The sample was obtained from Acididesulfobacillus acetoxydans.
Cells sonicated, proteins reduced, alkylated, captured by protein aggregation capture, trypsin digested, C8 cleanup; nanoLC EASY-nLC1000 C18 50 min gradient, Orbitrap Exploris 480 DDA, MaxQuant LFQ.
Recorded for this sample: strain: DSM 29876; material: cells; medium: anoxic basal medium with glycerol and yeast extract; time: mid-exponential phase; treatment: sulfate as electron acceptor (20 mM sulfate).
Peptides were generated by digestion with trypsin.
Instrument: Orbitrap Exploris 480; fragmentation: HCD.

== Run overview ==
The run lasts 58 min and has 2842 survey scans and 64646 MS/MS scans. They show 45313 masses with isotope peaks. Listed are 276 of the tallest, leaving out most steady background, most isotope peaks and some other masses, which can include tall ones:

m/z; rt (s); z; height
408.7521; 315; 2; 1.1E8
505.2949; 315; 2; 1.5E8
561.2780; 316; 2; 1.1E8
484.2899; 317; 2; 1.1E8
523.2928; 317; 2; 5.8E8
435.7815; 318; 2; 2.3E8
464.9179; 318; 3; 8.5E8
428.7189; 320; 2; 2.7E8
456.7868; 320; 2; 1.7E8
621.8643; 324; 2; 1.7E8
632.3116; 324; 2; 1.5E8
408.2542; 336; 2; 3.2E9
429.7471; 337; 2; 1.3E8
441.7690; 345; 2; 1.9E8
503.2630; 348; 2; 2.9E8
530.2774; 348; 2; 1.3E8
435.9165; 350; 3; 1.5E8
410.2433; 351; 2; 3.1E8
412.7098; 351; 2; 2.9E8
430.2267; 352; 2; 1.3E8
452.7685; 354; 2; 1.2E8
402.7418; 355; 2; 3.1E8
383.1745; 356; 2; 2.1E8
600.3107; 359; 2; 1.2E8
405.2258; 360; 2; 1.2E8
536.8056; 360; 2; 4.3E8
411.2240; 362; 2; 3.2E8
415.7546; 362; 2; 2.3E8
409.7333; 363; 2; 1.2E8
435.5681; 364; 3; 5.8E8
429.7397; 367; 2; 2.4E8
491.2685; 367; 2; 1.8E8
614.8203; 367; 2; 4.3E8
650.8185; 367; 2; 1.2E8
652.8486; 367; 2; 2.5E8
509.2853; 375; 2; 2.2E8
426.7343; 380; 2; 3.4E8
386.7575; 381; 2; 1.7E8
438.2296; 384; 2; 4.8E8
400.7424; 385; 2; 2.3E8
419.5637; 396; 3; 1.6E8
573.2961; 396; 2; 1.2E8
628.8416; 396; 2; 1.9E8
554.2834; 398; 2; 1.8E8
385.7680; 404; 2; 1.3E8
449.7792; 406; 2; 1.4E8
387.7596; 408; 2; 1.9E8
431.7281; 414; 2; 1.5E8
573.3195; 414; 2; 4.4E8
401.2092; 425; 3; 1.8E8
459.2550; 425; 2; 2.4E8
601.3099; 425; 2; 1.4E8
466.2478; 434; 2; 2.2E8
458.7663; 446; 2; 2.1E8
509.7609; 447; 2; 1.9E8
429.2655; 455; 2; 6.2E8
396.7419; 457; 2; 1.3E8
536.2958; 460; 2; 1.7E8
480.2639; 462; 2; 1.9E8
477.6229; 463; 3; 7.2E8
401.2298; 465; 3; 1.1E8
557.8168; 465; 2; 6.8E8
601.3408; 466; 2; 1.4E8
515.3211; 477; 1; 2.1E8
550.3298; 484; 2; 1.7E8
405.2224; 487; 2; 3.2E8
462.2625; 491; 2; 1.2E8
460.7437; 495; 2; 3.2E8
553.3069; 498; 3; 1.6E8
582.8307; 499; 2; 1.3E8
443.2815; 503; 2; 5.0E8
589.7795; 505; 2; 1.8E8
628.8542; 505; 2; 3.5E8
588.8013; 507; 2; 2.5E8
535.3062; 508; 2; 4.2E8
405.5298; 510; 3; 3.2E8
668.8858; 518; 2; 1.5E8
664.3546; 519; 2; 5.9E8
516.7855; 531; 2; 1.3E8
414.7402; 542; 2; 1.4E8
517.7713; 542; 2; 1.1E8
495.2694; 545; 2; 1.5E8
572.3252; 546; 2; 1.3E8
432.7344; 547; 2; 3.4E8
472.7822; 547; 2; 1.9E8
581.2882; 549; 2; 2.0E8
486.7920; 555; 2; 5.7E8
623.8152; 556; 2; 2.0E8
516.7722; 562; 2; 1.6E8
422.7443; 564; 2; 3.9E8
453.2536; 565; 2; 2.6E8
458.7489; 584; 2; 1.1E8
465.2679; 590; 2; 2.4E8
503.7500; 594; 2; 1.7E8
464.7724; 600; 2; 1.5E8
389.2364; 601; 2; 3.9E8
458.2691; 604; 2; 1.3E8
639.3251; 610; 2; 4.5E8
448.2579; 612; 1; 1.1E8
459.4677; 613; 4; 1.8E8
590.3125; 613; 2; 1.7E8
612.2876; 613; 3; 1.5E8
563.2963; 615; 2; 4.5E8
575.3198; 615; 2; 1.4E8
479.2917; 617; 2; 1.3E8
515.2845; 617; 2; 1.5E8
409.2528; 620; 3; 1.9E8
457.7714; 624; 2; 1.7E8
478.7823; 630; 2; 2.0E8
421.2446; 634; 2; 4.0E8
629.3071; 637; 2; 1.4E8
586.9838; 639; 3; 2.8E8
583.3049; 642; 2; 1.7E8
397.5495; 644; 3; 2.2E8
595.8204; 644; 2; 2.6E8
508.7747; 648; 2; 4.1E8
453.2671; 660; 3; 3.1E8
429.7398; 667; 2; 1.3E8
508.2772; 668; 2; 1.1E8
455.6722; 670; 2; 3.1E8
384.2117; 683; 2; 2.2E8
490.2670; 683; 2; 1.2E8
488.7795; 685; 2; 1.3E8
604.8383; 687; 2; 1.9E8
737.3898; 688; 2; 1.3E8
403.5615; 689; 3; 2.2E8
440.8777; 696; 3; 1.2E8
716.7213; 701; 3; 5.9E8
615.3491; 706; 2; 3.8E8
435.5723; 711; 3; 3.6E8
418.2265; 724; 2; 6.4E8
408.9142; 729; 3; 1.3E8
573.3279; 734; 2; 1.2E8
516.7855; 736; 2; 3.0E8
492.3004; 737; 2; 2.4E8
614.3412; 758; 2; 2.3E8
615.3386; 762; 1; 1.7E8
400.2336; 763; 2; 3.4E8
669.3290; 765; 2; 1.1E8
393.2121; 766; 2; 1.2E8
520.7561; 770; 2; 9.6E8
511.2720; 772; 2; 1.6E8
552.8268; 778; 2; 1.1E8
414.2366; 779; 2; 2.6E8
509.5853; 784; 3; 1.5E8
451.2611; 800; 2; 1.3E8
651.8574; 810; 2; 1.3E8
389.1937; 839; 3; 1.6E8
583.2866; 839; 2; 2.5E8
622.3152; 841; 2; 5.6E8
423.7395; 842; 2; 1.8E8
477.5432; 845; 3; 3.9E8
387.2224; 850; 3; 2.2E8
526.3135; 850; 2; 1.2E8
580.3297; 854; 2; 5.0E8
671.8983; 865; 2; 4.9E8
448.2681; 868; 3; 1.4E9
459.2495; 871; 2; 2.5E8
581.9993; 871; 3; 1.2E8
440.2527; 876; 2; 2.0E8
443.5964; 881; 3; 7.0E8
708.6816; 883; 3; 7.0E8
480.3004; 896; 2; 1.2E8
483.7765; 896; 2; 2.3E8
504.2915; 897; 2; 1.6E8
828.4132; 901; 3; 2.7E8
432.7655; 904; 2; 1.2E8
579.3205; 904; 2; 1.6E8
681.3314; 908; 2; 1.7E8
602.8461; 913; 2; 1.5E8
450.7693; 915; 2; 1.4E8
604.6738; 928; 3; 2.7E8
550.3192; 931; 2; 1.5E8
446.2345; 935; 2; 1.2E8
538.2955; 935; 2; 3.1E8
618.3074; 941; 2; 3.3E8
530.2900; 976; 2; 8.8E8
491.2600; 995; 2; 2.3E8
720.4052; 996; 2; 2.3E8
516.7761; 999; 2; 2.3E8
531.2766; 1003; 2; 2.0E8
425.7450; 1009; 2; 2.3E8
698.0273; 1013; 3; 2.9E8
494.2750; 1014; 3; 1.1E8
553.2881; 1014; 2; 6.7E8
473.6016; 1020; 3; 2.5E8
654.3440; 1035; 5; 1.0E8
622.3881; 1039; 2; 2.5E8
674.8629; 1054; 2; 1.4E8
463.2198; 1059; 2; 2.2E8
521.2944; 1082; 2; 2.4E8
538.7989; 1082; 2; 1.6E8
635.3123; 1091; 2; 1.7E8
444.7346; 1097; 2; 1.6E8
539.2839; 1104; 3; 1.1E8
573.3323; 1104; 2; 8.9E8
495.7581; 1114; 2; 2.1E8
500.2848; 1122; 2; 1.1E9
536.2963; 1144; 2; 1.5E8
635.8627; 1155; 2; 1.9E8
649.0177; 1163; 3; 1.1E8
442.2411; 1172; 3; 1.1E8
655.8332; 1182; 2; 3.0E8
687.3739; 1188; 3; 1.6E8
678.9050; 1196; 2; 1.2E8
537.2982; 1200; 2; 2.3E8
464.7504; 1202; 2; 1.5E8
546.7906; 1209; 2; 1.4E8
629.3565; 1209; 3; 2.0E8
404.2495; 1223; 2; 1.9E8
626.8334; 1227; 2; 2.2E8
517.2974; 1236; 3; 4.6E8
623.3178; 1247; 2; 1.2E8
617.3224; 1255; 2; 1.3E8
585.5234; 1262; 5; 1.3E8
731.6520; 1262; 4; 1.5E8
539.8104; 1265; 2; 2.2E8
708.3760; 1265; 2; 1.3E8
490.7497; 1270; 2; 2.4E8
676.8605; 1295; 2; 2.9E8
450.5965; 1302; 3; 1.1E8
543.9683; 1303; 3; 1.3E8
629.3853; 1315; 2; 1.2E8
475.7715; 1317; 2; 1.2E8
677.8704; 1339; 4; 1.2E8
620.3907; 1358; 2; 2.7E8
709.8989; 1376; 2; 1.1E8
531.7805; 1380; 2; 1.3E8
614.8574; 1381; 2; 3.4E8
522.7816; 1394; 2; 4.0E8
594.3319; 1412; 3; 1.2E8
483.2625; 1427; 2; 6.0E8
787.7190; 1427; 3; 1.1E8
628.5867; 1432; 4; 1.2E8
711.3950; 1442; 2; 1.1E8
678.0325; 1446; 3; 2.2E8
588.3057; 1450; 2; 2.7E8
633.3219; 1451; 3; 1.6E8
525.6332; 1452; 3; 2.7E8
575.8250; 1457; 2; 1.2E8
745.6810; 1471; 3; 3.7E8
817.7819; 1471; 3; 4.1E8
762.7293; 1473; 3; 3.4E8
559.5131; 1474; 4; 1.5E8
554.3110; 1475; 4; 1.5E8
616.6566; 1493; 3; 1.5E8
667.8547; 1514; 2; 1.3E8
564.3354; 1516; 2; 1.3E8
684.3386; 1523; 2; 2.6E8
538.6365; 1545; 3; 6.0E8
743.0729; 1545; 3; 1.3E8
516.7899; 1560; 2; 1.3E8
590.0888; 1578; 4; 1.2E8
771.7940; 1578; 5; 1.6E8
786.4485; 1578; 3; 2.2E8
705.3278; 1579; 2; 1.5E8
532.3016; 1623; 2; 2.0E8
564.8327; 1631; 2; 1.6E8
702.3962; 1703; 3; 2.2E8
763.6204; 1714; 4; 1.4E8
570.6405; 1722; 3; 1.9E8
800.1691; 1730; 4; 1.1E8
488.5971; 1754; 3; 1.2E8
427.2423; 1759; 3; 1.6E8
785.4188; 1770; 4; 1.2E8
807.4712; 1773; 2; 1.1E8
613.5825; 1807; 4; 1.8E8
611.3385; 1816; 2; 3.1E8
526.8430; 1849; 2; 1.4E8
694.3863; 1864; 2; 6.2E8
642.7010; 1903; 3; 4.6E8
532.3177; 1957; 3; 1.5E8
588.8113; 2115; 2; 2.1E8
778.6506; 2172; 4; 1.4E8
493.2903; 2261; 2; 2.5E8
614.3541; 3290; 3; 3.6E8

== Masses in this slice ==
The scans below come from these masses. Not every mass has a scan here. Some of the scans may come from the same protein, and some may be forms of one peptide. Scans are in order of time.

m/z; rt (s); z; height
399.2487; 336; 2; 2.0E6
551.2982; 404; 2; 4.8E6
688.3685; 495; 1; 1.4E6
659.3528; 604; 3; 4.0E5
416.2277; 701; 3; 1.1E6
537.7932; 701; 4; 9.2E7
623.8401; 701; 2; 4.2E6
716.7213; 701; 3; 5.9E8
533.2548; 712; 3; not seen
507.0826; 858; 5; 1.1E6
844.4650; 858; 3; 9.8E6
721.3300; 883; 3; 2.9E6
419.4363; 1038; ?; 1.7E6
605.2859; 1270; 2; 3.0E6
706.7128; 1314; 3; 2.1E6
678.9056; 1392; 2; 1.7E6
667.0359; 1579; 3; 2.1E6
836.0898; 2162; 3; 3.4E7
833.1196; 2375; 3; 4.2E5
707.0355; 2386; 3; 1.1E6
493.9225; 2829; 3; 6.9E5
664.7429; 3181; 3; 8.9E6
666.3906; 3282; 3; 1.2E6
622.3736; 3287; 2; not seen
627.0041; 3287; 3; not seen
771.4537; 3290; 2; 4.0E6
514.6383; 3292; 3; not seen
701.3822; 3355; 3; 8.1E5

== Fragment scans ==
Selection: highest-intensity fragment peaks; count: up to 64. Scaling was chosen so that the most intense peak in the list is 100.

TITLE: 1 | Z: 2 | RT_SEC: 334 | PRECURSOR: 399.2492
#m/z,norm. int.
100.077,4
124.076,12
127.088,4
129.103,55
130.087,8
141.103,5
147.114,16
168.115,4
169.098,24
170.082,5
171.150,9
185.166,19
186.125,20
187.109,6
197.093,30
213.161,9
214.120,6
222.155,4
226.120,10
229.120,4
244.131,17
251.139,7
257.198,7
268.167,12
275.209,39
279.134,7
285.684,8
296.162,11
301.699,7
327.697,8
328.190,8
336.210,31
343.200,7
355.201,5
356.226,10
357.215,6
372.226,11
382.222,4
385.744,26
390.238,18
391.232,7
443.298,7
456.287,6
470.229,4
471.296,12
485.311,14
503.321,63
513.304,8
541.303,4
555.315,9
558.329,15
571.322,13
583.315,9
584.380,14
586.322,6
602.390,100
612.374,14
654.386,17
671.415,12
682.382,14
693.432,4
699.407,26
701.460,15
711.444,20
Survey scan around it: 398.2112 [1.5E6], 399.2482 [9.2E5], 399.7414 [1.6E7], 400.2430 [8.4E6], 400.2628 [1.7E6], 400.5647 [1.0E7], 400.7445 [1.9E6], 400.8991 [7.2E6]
Putative peptide: no confident match

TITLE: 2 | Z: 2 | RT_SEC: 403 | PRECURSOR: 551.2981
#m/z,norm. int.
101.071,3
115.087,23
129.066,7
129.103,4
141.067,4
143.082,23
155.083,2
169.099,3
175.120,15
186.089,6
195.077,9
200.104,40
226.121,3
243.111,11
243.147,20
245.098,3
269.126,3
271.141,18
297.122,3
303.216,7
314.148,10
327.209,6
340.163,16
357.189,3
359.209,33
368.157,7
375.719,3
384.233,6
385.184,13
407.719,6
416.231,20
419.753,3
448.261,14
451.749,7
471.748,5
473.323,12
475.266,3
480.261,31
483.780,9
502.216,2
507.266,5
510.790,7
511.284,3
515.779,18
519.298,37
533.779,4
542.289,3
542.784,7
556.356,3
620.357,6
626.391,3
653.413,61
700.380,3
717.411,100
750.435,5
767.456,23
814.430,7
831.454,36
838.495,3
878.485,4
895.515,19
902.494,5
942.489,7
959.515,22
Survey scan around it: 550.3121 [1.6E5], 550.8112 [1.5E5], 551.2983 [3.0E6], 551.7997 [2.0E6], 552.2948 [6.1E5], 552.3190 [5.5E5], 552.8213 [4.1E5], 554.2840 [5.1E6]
Putative peptide: AAGANPM[+15.9949]GIKR
How sure: 0.99
Lower-ranked matches: none close
Assignments:
| m/z | ion |
|---|---|
| 101.071 | internal-AG-CO |
| 115.087 | a2 |
| 129.066 | internal-AG |
| 143.082 | b2 |
| 175.120 | y1 |
| 186.089 | internal-AN |
| 200.104 | b3 |
| 243.111 | internal-GAN |
| 243.147 | a4 |
| 245.098 | internal-PM[+15.9949] |
| 271.141 | b4 |
| 303.216 | y2 |
| 314.148 | internal-AGAN |
| 327.209 | y6-CH4SO^2 |
| 340.163 | internal-GANP |
| 357.189 | a5 |
| 359.209 | y6^2 |
| 368.157 | b5-NH3 |
| 384.233 | y7-CH4SO^2 |
| 385.184 | b5 |
| 407.719 | y7-NH3^2 |
| 416.231 | y7^2 |
| 419.753 | y8-CH4SO^2 |
| 448.261 | y9-CH4SO^2 |
| 451.749 | y8^2 |
| 471.748 | y9-NH3^2 |
| 473.323 | y4 |
| 480.261 | y9^2 |
| 483.780 | y10-CH4SO^2 |
| 507.266 | y10-NH3^2 |
| 515.779 | y10^2 |
| 519.298 | precursor-CH4SO^2 |
| 542.289 | precursor-H2O^2 |
| 542.784 | precursor-NH3^2 |
| 556.356 | y5-CH4SO |
| 620.357 | y5 |
| 653.413 | y6-CH4SO |
| 700.380 | y6-NH3 |
| 717.411 | y6 |
| 767.456 | y7-CH4SO |
| 814.430 | y7-NH3 |
| 831.454 | y7 |
| 838.495 | y8-CH4SO |
| 895.515 | y9-CH4SO |
| 902.494 | y8 |
| 942.489 | y9-NH3 |
| 959.515 | y9 |

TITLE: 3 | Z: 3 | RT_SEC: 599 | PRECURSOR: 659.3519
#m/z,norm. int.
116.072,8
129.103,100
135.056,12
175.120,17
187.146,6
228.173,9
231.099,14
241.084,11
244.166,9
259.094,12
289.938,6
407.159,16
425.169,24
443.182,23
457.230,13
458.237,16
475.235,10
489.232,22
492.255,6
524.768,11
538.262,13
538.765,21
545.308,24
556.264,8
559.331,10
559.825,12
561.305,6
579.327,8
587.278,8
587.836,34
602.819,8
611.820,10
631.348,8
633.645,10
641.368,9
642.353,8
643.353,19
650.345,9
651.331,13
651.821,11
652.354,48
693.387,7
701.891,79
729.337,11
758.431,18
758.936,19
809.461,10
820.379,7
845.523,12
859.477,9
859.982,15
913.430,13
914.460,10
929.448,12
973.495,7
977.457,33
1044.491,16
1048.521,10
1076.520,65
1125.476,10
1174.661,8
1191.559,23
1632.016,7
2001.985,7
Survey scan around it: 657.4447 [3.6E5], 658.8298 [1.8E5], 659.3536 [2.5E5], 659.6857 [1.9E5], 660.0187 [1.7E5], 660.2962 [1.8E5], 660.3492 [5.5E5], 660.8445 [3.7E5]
Putative peptide: EETTIVEGSGQTAEIKKR
How sure: 0.90
Lower-ranked matches: none close
Assignments:
| m/z | ion |
|---|---|
| 175.120 | y1 |
| 231.099 | a2 |
| 241.084 | b2-H2O |
| 259.094 | b2 |
| 443.182 | b4-H2O |
| 556.264 | b5-H2O |
| 559.331 | y10^2 |
| 579.327 | y11-NH3^2 |
| 587.836 | y11^2 |
| 643.353 | y12-H2O^2 |
| 652.354 | y12^2 |
| 701.891 | y13^2 |
| 758.431 | y14^2 |
| 758.936 | y14^2 isotope |
| 845.523 | y7 |
| 859.477 | y16^2 |
| 859.982 | y16^2 isotope |
| 1174.661 | y11 |

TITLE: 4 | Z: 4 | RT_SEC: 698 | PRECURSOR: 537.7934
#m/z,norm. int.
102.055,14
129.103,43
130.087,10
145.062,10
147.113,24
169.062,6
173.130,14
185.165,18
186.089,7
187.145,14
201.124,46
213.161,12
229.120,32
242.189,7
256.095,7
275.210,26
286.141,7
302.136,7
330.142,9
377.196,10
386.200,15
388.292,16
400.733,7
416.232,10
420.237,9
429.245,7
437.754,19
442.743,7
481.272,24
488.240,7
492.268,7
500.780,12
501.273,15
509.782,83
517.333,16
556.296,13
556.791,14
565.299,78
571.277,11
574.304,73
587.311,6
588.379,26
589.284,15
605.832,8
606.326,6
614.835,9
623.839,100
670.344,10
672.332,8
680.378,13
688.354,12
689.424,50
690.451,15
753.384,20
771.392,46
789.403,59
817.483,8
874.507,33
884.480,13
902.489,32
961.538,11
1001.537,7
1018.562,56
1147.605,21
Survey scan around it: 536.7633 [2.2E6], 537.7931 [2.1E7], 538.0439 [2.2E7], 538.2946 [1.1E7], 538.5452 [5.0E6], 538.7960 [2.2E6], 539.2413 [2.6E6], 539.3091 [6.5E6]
Putative peptide: VTKEETTIVEGSGQTAEIKK
How sure: 0.99
Lower-ranked matches: none close
Assignments:
| m/z | ion |
|---|---|
| 102.055 | imm(E) |
| 129.103 | y1-H2O |
| 130.087 | y1-NH3 |
| 145.062 | internal-GS |
| 147.113 | y1 |
| 173.130 | a2 |
| 185.165 | internal-IV-CO |
| 186.089 | internal-GQ |
| 201.124 | b2 |
| 213.161 | internal-IV |
| 229.120 | internal-VE |
| 242.189 | internal-IK |
| 275.210 | y2 |
| 286.141 | internal-VEG |
| 302.136 | internal-TAE |
| 330.142 | internal-GSGQ |
| 386.200 | b7-H2O^2 |
| 388.292 | y3 |
| 400.733 | y7-NH3^2 |
| 416.232 | y12^3 |
| 429.245 | y8-NH3^2 |
| 437.754 | y8^2 |
| 442.743 | b8-H2O^2 |
| 481.272 | y9^2 |
| 488.240 | internal-TKEE |
| 500.780 | y10-H2O^2 |
| 509.782 | y10^2 |
| 517.333 | y4 |
| 556.791 | b10-H2O^2 |
| 565.299 | y11-H2O^2 |
| 574.304 | y11^2 |
| 587.311 | b5 |
| 588.379 | y5 |
| 614.835 | y12-H2O^2 |
| 623.839 | y12^2 |
| 670.344 | b6-H2O |
| 680.378 | y13^2 |
| 688.354 | b6 |
| 689.424 | y6 |
| 771.392 | b7-H2O |
| 789.403 | b7 |
| 817.483 | y7 |
| 874.507 | y8 |
| 884.480 | b8-H2O |
| 902.489 | b8 |
| 961.538 | y9 |
| 1018.562 | y10 |
| 1147.605 | y11 |

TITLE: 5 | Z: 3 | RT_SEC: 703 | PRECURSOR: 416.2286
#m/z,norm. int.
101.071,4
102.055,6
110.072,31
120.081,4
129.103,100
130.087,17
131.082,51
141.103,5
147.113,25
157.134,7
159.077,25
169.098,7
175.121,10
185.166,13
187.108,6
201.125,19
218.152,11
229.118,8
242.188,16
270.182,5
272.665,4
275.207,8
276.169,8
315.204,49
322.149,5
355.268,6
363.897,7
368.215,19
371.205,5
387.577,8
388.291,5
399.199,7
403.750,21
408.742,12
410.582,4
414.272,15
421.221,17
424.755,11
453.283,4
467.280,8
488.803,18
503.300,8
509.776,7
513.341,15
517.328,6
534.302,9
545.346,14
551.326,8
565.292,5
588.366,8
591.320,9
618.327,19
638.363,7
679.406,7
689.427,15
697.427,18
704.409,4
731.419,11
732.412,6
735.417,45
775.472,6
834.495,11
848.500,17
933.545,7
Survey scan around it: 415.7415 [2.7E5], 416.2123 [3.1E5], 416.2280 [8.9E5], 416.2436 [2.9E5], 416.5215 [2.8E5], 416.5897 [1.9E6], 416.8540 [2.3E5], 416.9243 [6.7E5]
Compared with scan 4, this peptide measures about 901.48 Da lighter. The two peak together, so the shorter may have broken off the longer in the ion source. The peaks in common include scan 4's y1, y2, y3, y4, y5, y6 and y10^2.
Putative peptide: VEGSGQTAEIKK
How sure: 0.90
Lower-ranked matches: none close
Assignments:
| m/z | ion |
|---|---|
| 101.071 | imm(Q) |
| 102.055 | imm(E) |
| 129.103 | y1-H2O |
| 130.087 | y1-NH3 |
| 147.113 | y1 |
| 201.125 | a2 |
| 229.118 | b2 |
| 275.207 | y2 |
| 388.291 | y3 |
| 509.776 | y10^2 |
| 517.328 | y4 |
| 565.292 | y11-H2O^2 |
| 588.366 | y5 |
| 689.427 | y6 |

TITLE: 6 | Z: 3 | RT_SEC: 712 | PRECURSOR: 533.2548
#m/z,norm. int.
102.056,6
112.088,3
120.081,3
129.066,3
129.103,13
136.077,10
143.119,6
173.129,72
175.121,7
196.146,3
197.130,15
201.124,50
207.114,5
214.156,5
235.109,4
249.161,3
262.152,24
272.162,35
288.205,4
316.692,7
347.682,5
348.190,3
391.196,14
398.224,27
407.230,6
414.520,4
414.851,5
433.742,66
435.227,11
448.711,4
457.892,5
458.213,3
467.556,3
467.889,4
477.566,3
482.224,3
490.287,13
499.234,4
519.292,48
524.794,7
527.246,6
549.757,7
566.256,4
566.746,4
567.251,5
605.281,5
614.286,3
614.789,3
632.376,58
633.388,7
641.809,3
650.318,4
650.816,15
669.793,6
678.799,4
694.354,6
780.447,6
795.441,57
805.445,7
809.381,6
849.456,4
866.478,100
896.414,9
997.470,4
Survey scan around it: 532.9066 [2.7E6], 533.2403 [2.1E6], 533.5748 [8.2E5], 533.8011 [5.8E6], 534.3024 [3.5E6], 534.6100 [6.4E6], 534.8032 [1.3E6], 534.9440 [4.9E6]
Putative peptide: QIEETTSDFDREK
How sure: 0.90
Lower-ranked matches: none close
Assignments:
| m/z | ion |
|---|---|
| 102.056 | imm(E) |
| 112.088 | imm(R-NH3) |
| 120.081 | imm(F) |
| 129.103 | y1-H2O |
| 214.156 | a2 |
| 347.682 | y5^2 |
| 448.711 | y7^2 |
| 482.224 | b4-H2O |
| 499.234 | y8^2 |
| 527.246 | precursor-H2O^3 |
| 549.757 | y9^2 |
| 605.281 | y10-H2O^2 |
| 614.286 | y10^2 |
| 614.789 | y10^2 isotope |
| 669.793 | y11-H2O^2 |
| 678.799 | y11^2 |
| 694.354 | y5 |
| 809.381 | y6 |
| 896.414 | y7 |
| 997.470 | y8 |
Apparently also in the isolation window: SLAYLKESR (2+), giving y1 175.121, b2 201.124, y2 262.152, b3 272.162, y3 391.196, b4 435.227, y4 519.292, y5 632.376, y6 795.441, b7 805.445, y7 866.478

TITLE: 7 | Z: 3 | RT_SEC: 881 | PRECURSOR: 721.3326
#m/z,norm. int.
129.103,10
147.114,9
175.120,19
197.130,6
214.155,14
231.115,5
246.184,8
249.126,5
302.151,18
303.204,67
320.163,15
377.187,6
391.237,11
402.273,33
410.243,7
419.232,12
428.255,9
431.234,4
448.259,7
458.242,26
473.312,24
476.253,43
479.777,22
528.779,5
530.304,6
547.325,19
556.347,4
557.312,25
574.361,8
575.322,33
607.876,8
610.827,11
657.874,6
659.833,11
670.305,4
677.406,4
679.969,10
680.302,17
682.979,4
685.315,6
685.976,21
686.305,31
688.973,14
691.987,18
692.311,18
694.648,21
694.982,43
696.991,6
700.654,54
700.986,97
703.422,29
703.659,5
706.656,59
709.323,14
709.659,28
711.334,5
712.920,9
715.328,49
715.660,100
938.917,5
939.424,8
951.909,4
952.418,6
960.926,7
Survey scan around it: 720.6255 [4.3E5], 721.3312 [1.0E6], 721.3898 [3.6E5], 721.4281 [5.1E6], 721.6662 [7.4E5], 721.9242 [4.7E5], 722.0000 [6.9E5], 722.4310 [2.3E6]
Putative peptide: no confident match

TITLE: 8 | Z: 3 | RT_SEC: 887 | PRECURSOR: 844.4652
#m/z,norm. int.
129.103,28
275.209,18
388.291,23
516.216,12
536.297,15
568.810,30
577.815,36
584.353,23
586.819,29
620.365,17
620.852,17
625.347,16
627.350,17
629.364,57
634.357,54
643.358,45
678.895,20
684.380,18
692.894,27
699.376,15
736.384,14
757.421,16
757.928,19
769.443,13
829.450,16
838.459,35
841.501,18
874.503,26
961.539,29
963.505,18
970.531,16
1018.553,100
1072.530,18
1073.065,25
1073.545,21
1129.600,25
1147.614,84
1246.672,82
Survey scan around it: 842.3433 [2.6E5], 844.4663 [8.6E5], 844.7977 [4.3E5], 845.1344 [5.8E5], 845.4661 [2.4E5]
Relative to scan 4, the neutral mass is about 383.23 Da heavier. Recurring here: scan 4's y2, y3, y8, y9, y10 and y11. Moved by the same mass: scan 4's b2 to 584.353 (b5 here), b5 to 970.531 (b8 here).
Putative peptide: QVRVTKEETTIVEGSGQTAEIKK
How sure: 0.98
Lower-ranked matches: none close
Assignments:
| m/z | ion |
|---|---|
| 129.103 | y1-H2O |
| 275.209 | y2 |
| 388.291 | y3 |
| 536.297 | b9^2 |
| 577.815 | b10-H2O^2 |
| 584.353 | b5 |
| 586.819 | b10^2 |
| 634.357 | b11-H2O^2 |
| 643.358 | b11^2 |
| 684.380 | b12-NH3^2 |
| 692.894 | b12^2 |
| 757.421 | b13^2 |
| 757.928 | b13^2 isotope |
| 829.450 | b15^2 |
| 838.459 | precursor-H2O^3 |
| 841.501 | b7 |
| 874.503 | y8 |
| 961.539 | y9 |
| 963.505 | b18-H2O^2 |
| 970.531 | b8 |
| 1018.553 | y10 |
| 1072.530 | b20^2 |
| 1129.600 | y11-H2O |
| 1147.614 | y11 |
| 1246.672 | y12 |

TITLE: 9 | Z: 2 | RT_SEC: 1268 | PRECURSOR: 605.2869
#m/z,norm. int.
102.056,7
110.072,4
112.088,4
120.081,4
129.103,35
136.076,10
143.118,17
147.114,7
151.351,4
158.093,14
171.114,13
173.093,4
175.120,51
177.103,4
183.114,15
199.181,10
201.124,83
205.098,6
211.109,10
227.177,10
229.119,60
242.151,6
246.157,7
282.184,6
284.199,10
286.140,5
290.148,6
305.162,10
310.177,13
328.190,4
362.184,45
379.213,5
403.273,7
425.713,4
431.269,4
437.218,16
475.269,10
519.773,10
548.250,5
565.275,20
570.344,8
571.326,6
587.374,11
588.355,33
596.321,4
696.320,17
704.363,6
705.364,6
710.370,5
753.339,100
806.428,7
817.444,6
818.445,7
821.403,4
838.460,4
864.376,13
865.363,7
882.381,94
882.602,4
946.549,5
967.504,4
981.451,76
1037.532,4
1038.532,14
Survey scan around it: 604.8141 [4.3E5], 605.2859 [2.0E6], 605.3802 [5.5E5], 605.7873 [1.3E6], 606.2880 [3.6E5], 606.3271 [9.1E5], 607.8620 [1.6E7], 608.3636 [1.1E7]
Putative peptide: EVVEGMQFDR
How sure: 0.99
Lower-ranked matches: none close
Assignments:
| m/z | ion |
|---|---|
| 102.056 | a1 |
| 112.088 | imm(R-NH3) |
| 120.081 | imm(F) |
| 158.093 | y1-NH3 |
| 175.120 | y1 |
| 201.124 | a2 |
| 211.109 | b2-H2O |
| 229.119 | b2 |
| 286.140 | internal-VEG |
| 290.148 | y2 |
| 310.177 | b3-H2O |
| 328.190 | b3 |
| 437.218 | y3 |
| 548.250 | y4-NH3 |
| 565.275 | y4 |
| 696.320 | y5 |
| 753.339 | y6 |
| 864.376 | y7-H2O |
| 865.363 | y7-NH3 |
| 882.381 | y7 |
| 981.451 | y8 |

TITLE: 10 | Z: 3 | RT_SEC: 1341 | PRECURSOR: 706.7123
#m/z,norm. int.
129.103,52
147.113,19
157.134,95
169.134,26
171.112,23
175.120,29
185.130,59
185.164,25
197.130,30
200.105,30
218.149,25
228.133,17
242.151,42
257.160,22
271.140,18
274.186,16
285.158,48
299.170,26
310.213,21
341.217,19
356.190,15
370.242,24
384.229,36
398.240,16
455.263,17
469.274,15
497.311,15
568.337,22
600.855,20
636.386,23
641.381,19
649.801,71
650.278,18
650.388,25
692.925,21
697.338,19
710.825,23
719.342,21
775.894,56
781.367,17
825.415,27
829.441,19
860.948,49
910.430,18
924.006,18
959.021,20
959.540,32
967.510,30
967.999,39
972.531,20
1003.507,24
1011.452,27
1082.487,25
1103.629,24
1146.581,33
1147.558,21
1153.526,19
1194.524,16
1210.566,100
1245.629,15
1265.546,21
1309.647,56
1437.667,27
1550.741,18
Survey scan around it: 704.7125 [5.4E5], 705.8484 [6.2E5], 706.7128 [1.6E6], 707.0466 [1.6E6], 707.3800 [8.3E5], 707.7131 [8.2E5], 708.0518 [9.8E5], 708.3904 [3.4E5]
Putative peptide: LAGGVAVIQVGAATETEM[+15.9949]KEK
How sure: 0.99
Lower-ranked matches: none close
Assignments:
| m/z | ion |
|---|---|
| 129.103 | y1-H2O |
| 147.113 | y1 |
| 157.134 | a2 |
| 171.112 | internal-VA |
| 185.130 | b2 |
| 200.105 | internal-GAA |
| 228.133 | internal-QV |
| 242.151 | b3 |
| 285.158 | internal-QVG |
| 299.170 | b4 |
| 341.217 | internal-VIQ |
| 356.190 | internal-QVGA |
| 370.242 | a5 |
| 398.240 | b5 |
| 469.274 | b6 |
| 568.337 | b7 |
| 710.825 | y13-NH3^2 |
| 719.342 | y13^2 |
| 775.894 | y14^2 |
| 781.367 | y6 |
| 825.415 | y15^2 |
| 860.948 | y16^2 |
| 910.430 | y7 |
| 967.510 | y19^2 |
| 1011.452 | y8 |
| 1082.487 | y9 |
| 1153.526 | y10 |
| 1210.566 | y11 |
| 1245.629 | y12-CH4SO |
| 1309.647 | y12 |
| 1437.667 | y13 |

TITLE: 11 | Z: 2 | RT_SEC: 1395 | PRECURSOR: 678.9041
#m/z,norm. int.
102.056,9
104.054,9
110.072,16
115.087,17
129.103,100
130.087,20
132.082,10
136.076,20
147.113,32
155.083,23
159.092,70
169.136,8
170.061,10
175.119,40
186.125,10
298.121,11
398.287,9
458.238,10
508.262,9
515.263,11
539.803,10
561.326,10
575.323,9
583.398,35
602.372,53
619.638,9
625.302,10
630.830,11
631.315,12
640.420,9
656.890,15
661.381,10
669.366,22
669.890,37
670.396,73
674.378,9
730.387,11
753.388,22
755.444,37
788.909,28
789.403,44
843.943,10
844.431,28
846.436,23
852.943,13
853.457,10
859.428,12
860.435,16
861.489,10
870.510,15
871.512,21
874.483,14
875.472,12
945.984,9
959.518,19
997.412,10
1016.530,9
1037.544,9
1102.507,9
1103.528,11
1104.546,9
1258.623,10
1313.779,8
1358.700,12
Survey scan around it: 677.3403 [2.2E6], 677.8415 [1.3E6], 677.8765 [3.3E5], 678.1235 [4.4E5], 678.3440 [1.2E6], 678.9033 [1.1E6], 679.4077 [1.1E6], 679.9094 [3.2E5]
Putative peptide: KLRIEDALAATR
How sure: 0.90
Lower-ranked matches: none close
Assignments:
| m/z | ion |
|---|---|
| 102.056 | imm(E) |
| 175.119 | y1 |
| 398.287 | b3 |
| 602.372 | y6 |
| 640.420 | b5 |
| 670.396 | precursor-NH3^2 |
| 755.444 | b6 |
| 846.436 | y8 |
| 959.518 | y9 |

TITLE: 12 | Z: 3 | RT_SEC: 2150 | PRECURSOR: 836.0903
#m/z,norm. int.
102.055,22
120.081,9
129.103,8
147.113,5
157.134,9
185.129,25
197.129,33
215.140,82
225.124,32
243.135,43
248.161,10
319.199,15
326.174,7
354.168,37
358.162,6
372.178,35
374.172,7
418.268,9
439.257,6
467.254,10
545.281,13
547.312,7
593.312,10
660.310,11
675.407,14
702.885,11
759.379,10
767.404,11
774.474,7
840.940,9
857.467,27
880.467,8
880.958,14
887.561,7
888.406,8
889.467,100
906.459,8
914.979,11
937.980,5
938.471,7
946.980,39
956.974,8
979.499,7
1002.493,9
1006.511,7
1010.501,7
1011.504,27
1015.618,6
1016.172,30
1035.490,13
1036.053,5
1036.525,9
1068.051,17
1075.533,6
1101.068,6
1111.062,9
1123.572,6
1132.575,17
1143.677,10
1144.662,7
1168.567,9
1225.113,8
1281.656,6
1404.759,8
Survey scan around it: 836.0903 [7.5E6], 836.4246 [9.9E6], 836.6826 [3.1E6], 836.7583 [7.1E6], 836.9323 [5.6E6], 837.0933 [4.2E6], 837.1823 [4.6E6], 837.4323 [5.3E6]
Putative peptide: EIELEDPFENM[+15.9949]GAQLVKEVATK
How sure: 0.99
Lower-ranked matches: none close
Assignments:
| m/z | ion |
|---|---|
| 102.055 | a1 |
| 120.081 | imm(F) |
| 129.103 | y1-H2O |
| 147.113 | y1 |
| 215.140 | a2 |
| 225.124 | b2-H2O |
| 243.135 | b2 |
| 248.161 | y2 |
| 319.199 | y3 |
| 354.168 | b3-H2O |
| 358.162 | internal-LED |
| 372.178 | b3 |
| 374.172 | internal-PFE |
| 418.268 | y4 |
| 467.254 | b4-H2O |
| 547.312 | y5 |
| 675.407 | y6 |
| 702.885 | y13^2 |
| 767.404 | y14^2 |
| 774.474 | y7 |
| 840.940 | y15^2 |
| 857.467 | y16-CH4SO^2 |
| 880.467 | y16-H2O^2 |
| 880.958 | y16-NH3^2 |
| 887.561 | y8 |
| 889.467 | y16^2 |
| 914.979 | y17-CH4SO^2 |
| 937.980 | y17-H2O^2 |
| 938.471 | y17-NH3^2 |
| 946.980 | y17^2 |
| 979.499 | y18-CH4SO^2 |
| 1002.493 | y18-H2O^2 |
| 1011.504 | y18^2 |
| 1015.618 | y9 |
| 1068.051 | y19^2 |
| 1132.575 | y20^2 |
| 1143.677 | y11 |
| 1404.759 | y13 |
Apparently also in the isolation window: IAIPSNGELLDAHFGRAQAFTVFEVDGNQAR (4+), giving b2 185.129, y5 545.281, y6 660.310, y7 759.379, y9 1035.490

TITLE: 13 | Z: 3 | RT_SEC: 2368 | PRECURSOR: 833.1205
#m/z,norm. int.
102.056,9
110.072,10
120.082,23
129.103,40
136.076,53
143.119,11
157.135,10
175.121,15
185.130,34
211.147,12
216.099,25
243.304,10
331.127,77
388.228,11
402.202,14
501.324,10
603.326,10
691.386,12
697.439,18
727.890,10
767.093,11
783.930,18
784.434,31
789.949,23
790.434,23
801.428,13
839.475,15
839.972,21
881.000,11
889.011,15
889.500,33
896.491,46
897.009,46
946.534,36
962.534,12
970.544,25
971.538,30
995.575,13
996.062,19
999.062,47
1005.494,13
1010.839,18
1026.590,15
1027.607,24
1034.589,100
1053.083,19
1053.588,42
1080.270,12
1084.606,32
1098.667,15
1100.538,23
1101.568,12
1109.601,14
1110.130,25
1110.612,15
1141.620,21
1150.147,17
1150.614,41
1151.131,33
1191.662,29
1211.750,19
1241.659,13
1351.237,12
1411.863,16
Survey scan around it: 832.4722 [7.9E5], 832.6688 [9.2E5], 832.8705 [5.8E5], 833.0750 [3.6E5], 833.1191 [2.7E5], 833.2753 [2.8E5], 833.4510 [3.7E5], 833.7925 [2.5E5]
Putative peptide: TNDVAGDGT[-18.0106]TTATVLAQAIIREGLK
How sure: 0.10
Lower-ranked matches: TNDVAGDGTT[-18.0106]TATVLAQAIIREGLK (0.10); TNDVAGDGTTT[-18.0106]ATVLAQAIIREGLK (0.10); TNDVAGD[-18.0106]GTTTATVLAQAIIREGLK (0.05)
The doubt is over which residue is modified.
Assignments for the first candidate:
| m/z | ion |
|---|---|
| 102.056 | imm(E) |
| 129.103 | y1-H2O |
| 216.099 | b2 |
| 331.127 | b3 |
| 697.439 | y6-H2O |
| 970.544 | y19^2 |
| 999.062 | y20^2 |
| 1027.607 | y9 |
| 1034.589 | y21^2 |
| 1098.667 | y10 |
| 1141.620 | y23^2 |
| 1211.750 | y11 |
| 1411.863 | y13 |

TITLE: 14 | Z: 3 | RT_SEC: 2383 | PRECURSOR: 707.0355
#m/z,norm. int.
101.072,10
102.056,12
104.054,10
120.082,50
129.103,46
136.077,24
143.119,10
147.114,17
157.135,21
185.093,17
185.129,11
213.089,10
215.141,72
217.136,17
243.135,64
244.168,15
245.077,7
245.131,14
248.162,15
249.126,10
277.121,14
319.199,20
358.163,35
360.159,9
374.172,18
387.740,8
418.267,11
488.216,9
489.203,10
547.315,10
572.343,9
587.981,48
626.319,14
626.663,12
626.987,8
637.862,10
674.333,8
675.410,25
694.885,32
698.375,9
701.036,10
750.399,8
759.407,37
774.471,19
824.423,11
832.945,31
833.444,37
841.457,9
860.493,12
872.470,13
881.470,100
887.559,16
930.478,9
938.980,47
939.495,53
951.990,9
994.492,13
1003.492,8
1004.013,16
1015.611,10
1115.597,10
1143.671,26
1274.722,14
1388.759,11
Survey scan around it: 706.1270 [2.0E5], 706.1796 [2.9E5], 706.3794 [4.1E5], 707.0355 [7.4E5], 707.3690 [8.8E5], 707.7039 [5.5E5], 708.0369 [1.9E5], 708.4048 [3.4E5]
Compared with scan 12, this peptide measures about 387.16 Da lighter. The peaks in common include that scan's y3, y4, y5, y6, y7, y8, y9 and y11. Shifted by that mass, divided by the ion's charge: that scan's y20^2 to 938.980 (y17^2 here).
Putative peptide: LEDPFENMGAQLVKEVATK
How sure: 0.99
Lower-ranked matches: none close
Assignments:
| m/z | ion |
|---|---|
| 101.072 | imm(Q) |
| 102.056 | imm(E) |
| 104.054 | imm(M) |
| 120.082 | imm(F) |
| 129.103 | y1-H2O |
| 147.114 | y1 |
| 185.093 | internal-DP-CO |
| 213.089 | internal-DP |
| 215.141 | a2 |
| 217.136 | internal-PF-CO |
| 243.135 | b2 |
| 245.077 | internal-ED |
| 245.131 | internal-PF |
| 248.162 | y2 |
| 249.126 | internal-FE-CO |
| 277.121 | internal-FE |
| 319.199 | y3 |
| 358.163 | b3 |
| 360.159 | internal-DPF |
| 374.172 | internal-PFE |
| 387.740 | y7^2 |
| 418.267 | y4 |
| 488.216 | internal-PFEN |
| 489.203 | internal-EDPF |
| 547.315 | y5 |
| 572.343 | y11^2 |
| 587.981 | y16^3 |
| 626.319 | y17^3 |
| 637.862 | y12^2 |
| 675.410 | y6 |
| 694.885 | y13^2 |
| 701.036 | precursor-H2O^3 |
| 750.399 | y14-H2O^2 |
| 759.407 | y14^2 |
| 774.471 | y7 |
| 824.423 | y15-NH3^2 |
| 832.945 | y15^2 |
| 833.444 | y15^2 isotope |
| 872.470 | y16-H2O^2 |
| 881.470 | y16^2 |
| 887.559 | y8 |
| 930.478 | y17-NH3^2 |
| 938.980 | y17^2 |
| 994.492 | y18-H2O^2 |
| 1003.492 | y18^2 |
| 1015.611 | y9 |
| 1143.671 | y11 |
| 1274.722 | y12 |
| 1388.759 | y13 |

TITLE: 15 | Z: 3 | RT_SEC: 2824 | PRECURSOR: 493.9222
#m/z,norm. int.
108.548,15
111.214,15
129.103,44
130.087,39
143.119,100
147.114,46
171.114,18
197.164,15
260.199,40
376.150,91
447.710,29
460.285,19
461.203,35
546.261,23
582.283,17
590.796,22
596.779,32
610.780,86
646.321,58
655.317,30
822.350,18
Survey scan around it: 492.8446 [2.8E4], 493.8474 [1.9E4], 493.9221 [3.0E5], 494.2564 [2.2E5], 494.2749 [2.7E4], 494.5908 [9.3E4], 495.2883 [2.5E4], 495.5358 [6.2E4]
Putative peptide: GIEQAVDAVVAELK with a potassium ion in place of a proton (+37.956 Da); the site is not settled
How sure: 0.40
Lower-ranked matches: none close
Assignments:
| m/z | ion |
|---|---|
| 129.103 | y1-H2O |
| 130.087 | y1-NH3 |
| 143.119 | a2 |
| 147.114 | y1 |
| 171.114 | b2 |
| 260.199 | y2 |
| 460.285 | y4 |
| 582.283 | y11-NH3^2 |
| 590.796 | y11^2 |
| 646.321 | y12-H2O^2 |
| 655.317 | y12^2 |
| 822.350 | b8 |

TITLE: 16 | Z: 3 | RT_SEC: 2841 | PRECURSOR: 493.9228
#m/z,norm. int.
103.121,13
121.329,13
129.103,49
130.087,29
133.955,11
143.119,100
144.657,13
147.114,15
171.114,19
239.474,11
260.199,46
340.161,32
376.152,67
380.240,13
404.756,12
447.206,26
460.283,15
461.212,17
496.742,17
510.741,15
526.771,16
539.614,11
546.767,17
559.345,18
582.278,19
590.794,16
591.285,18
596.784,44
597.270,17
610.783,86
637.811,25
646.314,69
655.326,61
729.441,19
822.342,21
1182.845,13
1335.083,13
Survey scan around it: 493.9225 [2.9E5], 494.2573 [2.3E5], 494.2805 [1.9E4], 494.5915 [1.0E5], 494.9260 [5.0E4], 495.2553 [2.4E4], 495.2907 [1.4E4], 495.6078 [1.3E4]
Putative peptide: GIEQAVDAVVAELK plus a potassium ion in place of a proton (+37.956 Da), site not determined
How sure: 0.90
Lower-ranked matches: none close
Assignments:
| m/z | ion |
|---|---|
| 129.103 | y1-H2O |
| 130.087 | y1-NH3 |
| 143.119 | a2 |
| 147.114 | y1 |
| 171.114 | b2 |
| 260.199 | y2 |
| 460.283 | y4 |
| 526.771 | y10^2 |
| 559.345 | y5 |
| 582.278 | y11-NH3^2 |
| 590.794 | y11^2 |
| 646.314 | y12-H2O^2 |
| 655.326 | y12^2 |
| 729.441 | y7 |
| 822.342 | b8 |

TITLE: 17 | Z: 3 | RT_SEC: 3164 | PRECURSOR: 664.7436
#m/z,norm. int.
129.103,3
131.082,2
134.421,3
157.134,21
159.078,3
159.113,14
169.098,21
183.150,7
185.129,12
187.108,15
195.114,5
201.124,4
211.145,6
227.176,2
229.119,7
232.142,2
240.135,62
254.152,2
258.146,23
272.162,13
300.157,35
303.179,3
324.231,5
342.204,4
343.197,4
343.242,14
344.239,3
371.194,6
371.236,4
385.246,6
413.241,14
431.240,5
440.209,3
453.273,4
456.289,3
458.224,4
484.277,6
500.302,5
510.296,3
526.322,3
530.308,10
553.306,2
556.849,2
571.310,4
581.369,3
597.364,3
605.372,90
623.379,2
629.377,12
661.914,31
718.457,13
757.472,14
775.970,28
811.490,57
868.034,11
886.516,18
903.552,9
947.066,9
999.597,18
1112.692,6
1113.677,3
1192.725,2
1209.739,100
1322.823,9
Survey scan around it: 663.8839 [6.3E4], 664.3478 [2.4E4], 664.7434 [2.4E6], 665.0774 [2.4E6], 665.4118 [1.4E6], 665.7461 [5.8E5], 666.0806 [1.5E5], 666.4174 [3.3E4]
Putative peptide: VSAIADILPILEKVVQAGR
How sure: 0.90
Lower-ranked matches: none close
Assignments:
| m/z | ion |
|---|---|
| 131.082 | internal-SA-CO |
| 157.134 | internal-AI-CO |
| 159.078 | internal-SA |
| 159.113 | a2 |
| 169.098 | b2-H2O |
| 183.150 | internal-LP-CO |
| 185.129 | internal-AI |
| 187.108 | b2 |
| 201.124 | internal-DI-CO |
| 211.145 | internal-LP |
| 227.176 | internal-IL |
| 229.119 | internal-DI |
| 232.142 | y2 |
| 240.135 | b3-H2O |
| 254.152 | internal-SAI-H2O |
| 258.146 | b3 |
| 272.162 | internal-SAI |
| 300.157 | internal-IAD |
| 303.179 | y3 |
| 324.231 | internal-ILP |
| 342.204 | internal-DIL |
| 343.197 | internal-SAIA |
| 371.194 | internal-AIAD |
| 413.241 | internal-IADI |
| 431.240 | y4 |
| 453.273 | internal-PILE |
| 500.302 | y9^2 |
| 530.308 | y5 |
| 556.849 | y10^2 |
| 581.369 | internal-PILEK |
| 605.372 | y11^2 |
| 629.377 | y6 |
| 661.914 | y12^2 |
| 718.457 | y13^2 |
| 757.472 | y7 |
| 775.970 | y14^2 |
| 811.490 | y15^2 |
| 868.034 | y16^2 |
| 886.516 | y8 |
| 903.552 | y17^2 |
| 947.066 | y18^2 |
| 999.597 | y9 |
| 1112.692 | y10 |
| 1209.739 | y11 |
| 1322.823 | y12 |

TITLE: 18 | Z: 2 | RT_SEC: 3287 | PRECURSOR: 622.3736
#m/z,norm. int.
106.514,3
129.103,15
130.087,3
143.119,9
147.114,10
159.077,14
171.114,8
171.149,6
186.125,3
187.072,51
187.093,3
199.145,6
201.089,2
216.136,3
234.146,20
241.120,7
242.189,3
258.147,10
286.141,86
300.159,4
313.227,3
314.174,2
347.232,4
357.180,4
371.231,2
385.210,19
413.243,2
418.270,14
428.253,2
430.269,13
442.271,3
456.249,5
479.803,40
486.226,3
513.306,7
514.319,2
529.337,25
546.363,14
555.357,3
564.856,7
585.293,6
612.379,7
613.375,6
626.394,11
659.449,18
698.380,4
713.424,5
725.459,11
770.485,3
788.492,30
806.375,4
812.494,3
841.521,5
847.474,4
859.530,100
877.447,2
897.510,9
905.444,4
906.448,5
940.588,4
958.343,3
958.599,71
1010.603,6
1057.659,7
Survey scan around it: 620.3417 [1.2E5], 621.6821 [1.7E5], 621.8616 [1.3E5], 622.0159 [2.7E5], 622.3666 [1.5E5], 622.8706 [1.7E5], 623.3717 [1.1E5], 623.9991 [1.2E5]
Putative peptide: DAVVAELKAISK
How sure: 0.99
Lower-ranked matches: none close
Assignments:
| m/z | ion |
|---|---|
| 129.103 | y1-H2O |
| 130.087 | y1-NH3 |
| 143.119 | internal-AV-CO |
| 147.114 | y1 |
| 159.077 | a2 |
| 171.114 | internal-AV |
| 171.149 | internal-VV-CO |
| 187.072 | b2 |
| 199.145 | internal-VV |
| 201.089 | internal-AE |
| 216.136 | y2-H2O |
| 234.146 | y2 |
| 242.189 | internal-LK |
| 258.147 | a3 |
| 286.141 | b3 |
| 300.159 | internal-VAE |
| 313.227 | internal-LKA |
| 314.174 | internal-AEL |
| 347.232 | y3 |
| 371.231 | internal-ELK |
| 385.210 | b4 |
| 413.243 | internal-VAEL |
| 418.270 | y4 |
| 428.253 | a5 |
| 430.269 | y8^2 |
| 442.271 | internal-AELK |
| 456.249 | b5 |
| 479.803 | y9^2 |
| 529.337 | y10^2 |
| 546.363 | y5 |
| 564.856 | y11^2 |
| 585.293 | b6 |
| 659.449 | y6 |
| 698.380 | b7 |
| 770.485 | y7-H2O |
| 788.492 | y7 |
| 841.521 | y8-H2O |
| 859.530 | y8 |
| 897.510 | b9 |
| 940.588 | y9-H2O |
| 958.599 | y9 |
| 1010.603 | b10 |
| 1057.659 | y10 |

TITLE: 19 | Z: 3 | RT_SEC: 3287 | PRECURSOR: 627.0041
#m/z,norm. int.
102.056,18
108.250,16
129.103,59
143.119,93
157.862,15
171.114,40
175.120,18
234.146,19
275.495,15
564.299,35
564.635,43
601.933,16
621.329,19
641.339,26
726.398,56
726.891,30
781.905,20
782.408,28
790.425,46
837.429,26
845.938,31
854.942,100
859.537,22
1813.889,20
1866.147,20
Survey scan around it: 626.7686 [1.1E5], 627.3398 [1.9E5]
Putative peptide: GIEQAVDAVVAELKAISK + a calcium ion in place of two protons (+37.947 Da) (site open)
How sure: 0.40
Lower-ranked matches: none close
Assignments:
| m/z | ion |
|---|---|
| 102.056 | imm(E) |
| 129.103 | y1-H2O |
| 143.119 | a2 |
| 171.114 | b2 |
| 234.146 | y2 |
| 621.329 | precursor-NH3^3 |
| 641.339 | y12^2 |
| 726.398 | y14^2 |
| 781.905 | y15-NH3^2 |
| 782.408 | y15-NH3^2 isotope |
| 790.425 | y15^2 |
| 845.938 | y16-H2O^2 |
| 854.942 | y16^2 |
| 859.537 | y8 |

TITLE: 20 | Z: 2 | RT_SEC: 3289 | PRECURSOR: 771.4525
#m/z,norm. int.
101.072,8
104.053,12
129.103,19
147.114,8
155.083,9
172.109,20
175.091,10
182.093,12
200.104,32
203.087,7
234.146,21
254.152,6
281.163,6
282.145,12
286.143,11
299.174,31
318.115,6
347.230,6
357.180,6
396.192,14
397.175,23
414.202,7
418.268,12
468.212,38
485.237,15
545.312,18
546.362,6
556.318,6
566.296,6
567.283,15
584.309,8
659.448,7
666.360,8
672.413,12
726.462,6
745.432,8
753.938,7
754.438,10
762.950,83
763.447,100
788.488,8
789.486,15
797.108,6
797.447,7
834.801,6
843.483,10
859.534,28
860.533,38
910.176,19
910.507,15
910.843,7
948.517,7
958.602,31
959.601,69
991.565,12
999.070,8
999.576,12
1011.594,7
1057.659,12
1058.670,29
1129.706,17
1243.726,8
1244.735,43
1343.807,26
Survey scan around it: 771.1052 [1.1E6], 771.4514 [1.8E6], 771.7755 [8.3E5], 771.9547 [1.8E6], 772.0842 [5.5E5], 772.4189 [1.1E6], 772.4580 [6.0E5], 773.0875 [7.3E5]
Compared with scan 18, the neutral mass is about 298.16 Da heavier. Shared peaks include scan 18's y3, y4, y5, y6, y7, y8, y9 and y10. Shifted by that mass: scan 18's b2 to 485.237 (b5 here), b3 to 584.309 (b6 here).
Putative peptide: QAVDAVVAELKAISK
How sure: 0.99
Lower-ranked matches: none close
Assignments:
| m/z | ion |
|---|---|
| 101.072 | a1 |
| 129.103 | y1-H2O |
| 147.114 | y1 |
| 172.109 | a2 |
| 182.093 | b2-H2O |
| 200.104 | b2 |
| 234.146 | y2 |
| 281.163 | b3-H2O |
| 282.145 | b3-NH3 |
| 286.143 | internal-AVD |
| 299.174 | b3 |
| 347.230 | y3 |
| 357.180 | internal-AVDA |
| 396.192 | b4-H2O |
| 397.175 | b4-NH3 |
| 414.202 | b4 |
| 418.268 | y4 |
| 468.212 | b5-NH3 |
| 485.237 | b5 |
| 546.362 | y5 |
| 566.296 | b6-H2O |
| 567.283 | b6-NH3 |
| 584.309 | b6 |
| 659.448 | y6 |
| 666.360 | b7-NH3 |
| 762.950 | precursor-NH3^2 |
| 763.447 | precursor-NH3^2 isotope |
| 788.488 | y7 |
| 859.534 | y8 |
| 958.602 | y9 |
| 1057.659 | y10 |
| 1243.726 | y12 |

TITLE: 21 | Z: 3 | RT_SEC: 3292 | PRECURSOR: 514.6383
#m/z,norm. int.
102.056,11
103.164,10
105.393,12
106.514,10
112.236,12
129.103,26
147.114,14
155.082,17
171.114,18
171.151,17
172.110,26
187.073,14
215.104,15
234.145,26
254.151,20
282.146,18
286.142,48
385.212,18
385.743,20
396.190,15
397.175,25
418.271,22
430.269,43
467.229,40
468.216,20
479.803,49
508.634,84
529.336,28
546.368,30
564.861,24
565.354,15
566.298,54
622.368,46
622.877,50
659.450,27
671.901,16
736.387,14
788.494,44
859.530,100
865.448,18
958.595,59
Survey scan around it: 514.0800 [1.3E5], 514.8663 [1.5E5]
Same neutral mass as scan 20, in a different charge state and at about the same time. Recurring here: that scan's y1, y2, y4, y5, y6, y7, y8 and y9.
Putative peptide: QAVDAVVAELKAISK
How sure: 0.99
Lower-ranked matches: none close
Assignments:
| m/z | ion |
|---|---|
| 102.056 | imm(E) |
| 129.103 | y1-H2O |
| 147.114 | y1 |
| 171.114 | internal-AV |
| 172.110 | a2 |
| 187.073 | internal-DA |
| 215.104 | internal-VD |
| 234.145 | y2 |
| 282.146 | b3-NH3 |
| 286.142 | internal-AVD |
| 385.212 | internal-VDAV |
| 385.743 | y7-H2O^2 |
| 396.190 | b4-H2O |
| 397.175 | b4-NH3 |
| 418.271 | y4 |
| 430.269 | y8^2 |
| 467.229 | b5-H2O |
| 468.216 | b5-NH3 |
| 479.803 | y9^2 |
| 508.634 | precursor-H2O^3 |
| 529.336 | y10^2 |
| 546.368 | y5 |
| 564.861 | y11^2 |
| 566.298 | b6-H2O |
| 622.368 | y12^2 |
| 659.450 | y6 |
| 671.901 | y13^2 |
| 736.387 | b8-H2O |
| 788.494 | y7 |
| 859.530 | y8 |
| 865.448 | b9-H2O |
| 958.595 | y9 |

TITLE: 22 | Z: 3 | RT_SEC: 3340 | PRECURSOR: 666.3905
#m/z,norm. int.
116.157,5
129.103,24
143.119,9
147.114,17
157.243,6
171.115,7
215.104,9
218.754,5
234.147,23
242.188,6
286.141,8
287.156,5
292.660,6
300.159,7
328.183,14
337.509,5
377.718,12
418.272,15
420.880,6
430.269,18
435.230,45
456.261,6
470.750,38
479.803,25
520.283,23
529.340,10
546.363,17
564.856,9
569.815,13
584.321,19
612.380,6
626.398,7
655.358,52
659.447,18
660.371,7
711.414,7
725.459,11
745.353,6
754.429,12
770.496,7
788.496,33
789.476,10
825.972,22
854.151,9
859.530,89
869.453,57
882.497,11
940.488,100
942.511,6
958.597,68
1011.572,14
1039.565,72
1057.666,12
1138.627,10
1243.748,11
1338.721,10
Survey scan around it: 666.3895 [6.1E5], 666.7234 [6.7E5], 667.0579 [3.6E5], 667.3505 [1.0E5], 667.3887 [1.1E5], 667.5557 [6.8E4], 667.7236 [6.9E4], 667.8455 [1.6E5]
Compared with scan 21, the neutral mass is about 455.26 Da heavier. Shared peaks include that scan's y6, y7, y8, y8^2, y9, y9^2, y10^2 and y11^2.
Putative peptide: RGIEQAVDAVVAELKAISK
How sure: 0.99
Lower-ranked matches: none close
Assignments:
| m/z | ion |
|---|---|
| 129.103 | y1-H2O |
| 143.119 | internal-GI-CO |
| 147.114 | y1 |
| 171.115 | internal-GI |
| 215.104 | internal-VD |
| 234.147 | y2 |
| 242.188 | internal-LK |
| 286.141 | internal-AVD |
| 292.660 | b5^2 |
| 300.159 | internal-GIE |
| 328.183 | b6^2 |
| 377.718 | b7^2 |
| 418.272 | y4 |
| 430.269 | y8^2 |
| 435.230 | b8^2 |
| 456.261 | b4 |
| 470.750 | b9^2 |
| 479.803 | y9^2 |
| 520.283 | b10^2 |
| 529.340 | y10^2 |
| 546.363 | y5 |
| 564.856 | y11^2 |
| 569.815 | b11^2 |
| 584.321 | b5 |
| 655.358 | b6 |
| 659.447 | y6 |
| 754.429 | b7 |
| 770.496 | y7-H2O |
| 788.496 | y7 |
| 825.972 | b16^2 |
| 859.530 | y8 |
| 869.453 | b8 |
| 882.497 | b17^2 |
| 940.488 | b9 |
| 958.597 | y9 |
| 1011.572 | a10 |
| 1039.565 | b10 |
| 1057.666 | y10 |
| 1138.627 | b11 |
| 1243.748 | y12 |
| 1338.721 | b13 |

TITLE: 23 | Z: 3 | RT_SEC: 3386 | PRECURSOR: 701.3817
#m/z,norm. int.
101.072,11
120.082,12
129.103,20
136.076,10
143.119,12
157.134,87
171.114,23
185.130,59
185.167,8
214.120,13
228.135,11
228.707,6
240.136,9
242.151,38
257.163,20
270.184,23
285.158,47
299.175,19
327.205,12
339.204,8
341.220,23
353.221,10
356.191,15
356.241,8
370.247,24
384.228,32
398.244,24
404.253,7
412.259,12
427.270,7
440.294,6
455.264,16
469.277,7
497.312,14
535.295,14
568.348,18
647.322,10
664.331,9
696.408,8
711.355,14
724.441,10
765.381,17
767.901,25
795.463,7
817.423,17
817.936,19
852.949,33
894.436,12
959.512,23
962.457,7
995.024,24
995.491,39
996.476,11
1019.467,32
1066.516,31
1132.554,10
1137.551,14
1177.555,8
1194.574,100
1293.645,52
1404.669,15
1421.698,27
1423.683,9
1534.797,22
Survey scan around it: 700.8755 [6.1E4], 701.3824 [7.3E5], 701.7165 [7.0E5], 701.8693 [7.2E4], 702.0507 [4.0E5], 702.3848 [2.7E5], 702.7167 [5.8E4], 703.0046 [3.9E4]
Compared with scan 10, the neutral mass is about 15.99 Da lighter. Shared peaks include that scan's b2, b3, b4, b5, b6 and b7. Shifted by that mass: scan 10's y6 to 765.381, y7 to 894.436, y9 to 1066.516, y10 to 1137.551, y11 to 1194.574.
Putative peptide: LAGGVAVIQVGAATETEMKEK
How sure: 0.99
Lower-ranked matches: none close
Assignments:
| m/z | ion |
|---|---|
| 101.072 | imm(Q) |
| 129.103 | y1-H2O |
| 143.119 | internal-VA-CO |
| 157.134 | a2 |
| 171.114 | internal-VA |
| 185.130 | b2 |
| 214.120 | internal-GGV |
| 228.135 | internal-QV |
| 242.151 | b3 |
| 270.184 | internal-VAV |
| 285.158 | internal-QVG |
| 299.175 | b4 |
| 327.205 | internal-GVAV |
| 341.220 | internal-VIQ |
| 370.247 | a5 |
| 398.244 | b5 |
| 404.253 | y3 |
| 412.259 | internal-AVIQ |
| 469.277 | b6 |
| 535.295 | y4 |
| 568.348 | b7 |
| 647.322 | y12^2 |
| 664.331 | y5 |
| 711.355 | y13^2 |
| 765.381 | y6 |
| 767.901 | y14^2 |
| 817.423 | y15^2 |
| 852.949 | y16^2 |
| 894.436 | y7 |
| 959.512 | y19^2 |
| 995.024 | y20^2 |
| 995.491 | y8 |
| 1066.516 | y9 |
| 1137.551 | y10 |
| 1177.555 | y11-NH3 |
| 1194.574 | y11 |
| 1293.645 | y12 |
| 1404.669 | y13-NH3 |
| 1421.698 | y13 |
| 1534.797 | y14 |

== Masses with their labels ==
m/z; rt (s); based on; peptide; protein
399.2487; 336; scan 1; unlabelled; -
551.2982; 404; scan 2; AAGANPM[+15.9949]GIKR; groEL
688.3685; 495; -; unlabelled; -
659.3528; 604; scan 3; EETTIVEGSGQTAEIKKR; groEL
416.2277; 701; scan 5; VEGSGQTAEIKK; groEL
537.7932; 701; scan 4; VTKEETTIVEGSGQTAEIKK; groEL
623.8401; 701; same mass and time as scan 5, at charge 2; VEGSGQTAEIKK; groEL
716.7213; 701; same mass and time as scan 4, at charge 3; VTKEETTIVEGSGQTAEIKK; groEL
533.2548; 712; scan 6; QIEETTSDFDREK; groEL
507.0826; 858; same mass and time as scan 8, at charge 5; QVRVTKEETTIVEGSGQTAEIKK; groEL
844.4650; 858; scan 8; QVRVTKEETTIVEGSGQTAEIKK; groEL
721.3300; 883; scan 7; unlabelled; -
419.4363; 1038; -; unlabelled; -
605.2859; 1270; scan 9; EVVEGMQFDR; groEL
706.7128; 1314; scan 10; LAGGVAVIQVGAATETEM[+15.9949]KEK; groEL
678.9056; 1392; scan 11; KLRIEDALAATR; groEL
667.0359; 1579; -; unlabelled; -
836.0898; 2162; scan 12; EIELEDPFENM[+15.9949]GAQLVKEVATK; groEL
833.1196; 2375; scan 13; TNDVAGDGT[-18.0106]TTATVLAQAIIREGLK (only a guess); groEL, if the peptide is right
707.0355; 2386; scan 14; LEDPFENMGAQLVKEVATK; groEL
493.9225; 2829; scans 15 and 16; GIEQAVDAVVAELK and a potassium ion in place of a proton (+37.956 Da), position not fixed by the fragments; groEL
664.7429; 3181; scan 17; VSAIADILPILEKVVQAGR; groEL
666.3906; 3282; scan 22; RGIEQAVDAVVAELKAISK; groEL
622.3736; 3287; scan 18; DAVVAELKAISK; groEL
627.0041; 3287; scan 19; GIEQAVDAVVAELKAISK with a calcium ion in place of two protons (+37.947 Da); the site is not settled (only a guess); groEL, if the peptide is right
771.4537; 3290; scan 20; QAVDAVVAELKAISK; groEL
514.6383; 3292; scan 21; QAVDAVVAELKAISK; groEL
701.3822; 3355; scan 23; LAGGVAVIQVGAATETEMKEK; groEL

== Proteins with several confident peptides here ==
- Scans 2, 3, 4, 5, 6, 8, 9, 10, 11, 12, 14, 16, 17, 18, 20, 21, 22 and 23: 16 peptides of Chaperonin GroEL (groEL, A0A8S0XW11). These scans cover residues 58-79, 107-135, 186-195, 225-243, 320-343, 350-362 and 370-402 of its 546 residues. Scans 13, 15 and 19 may belong here too.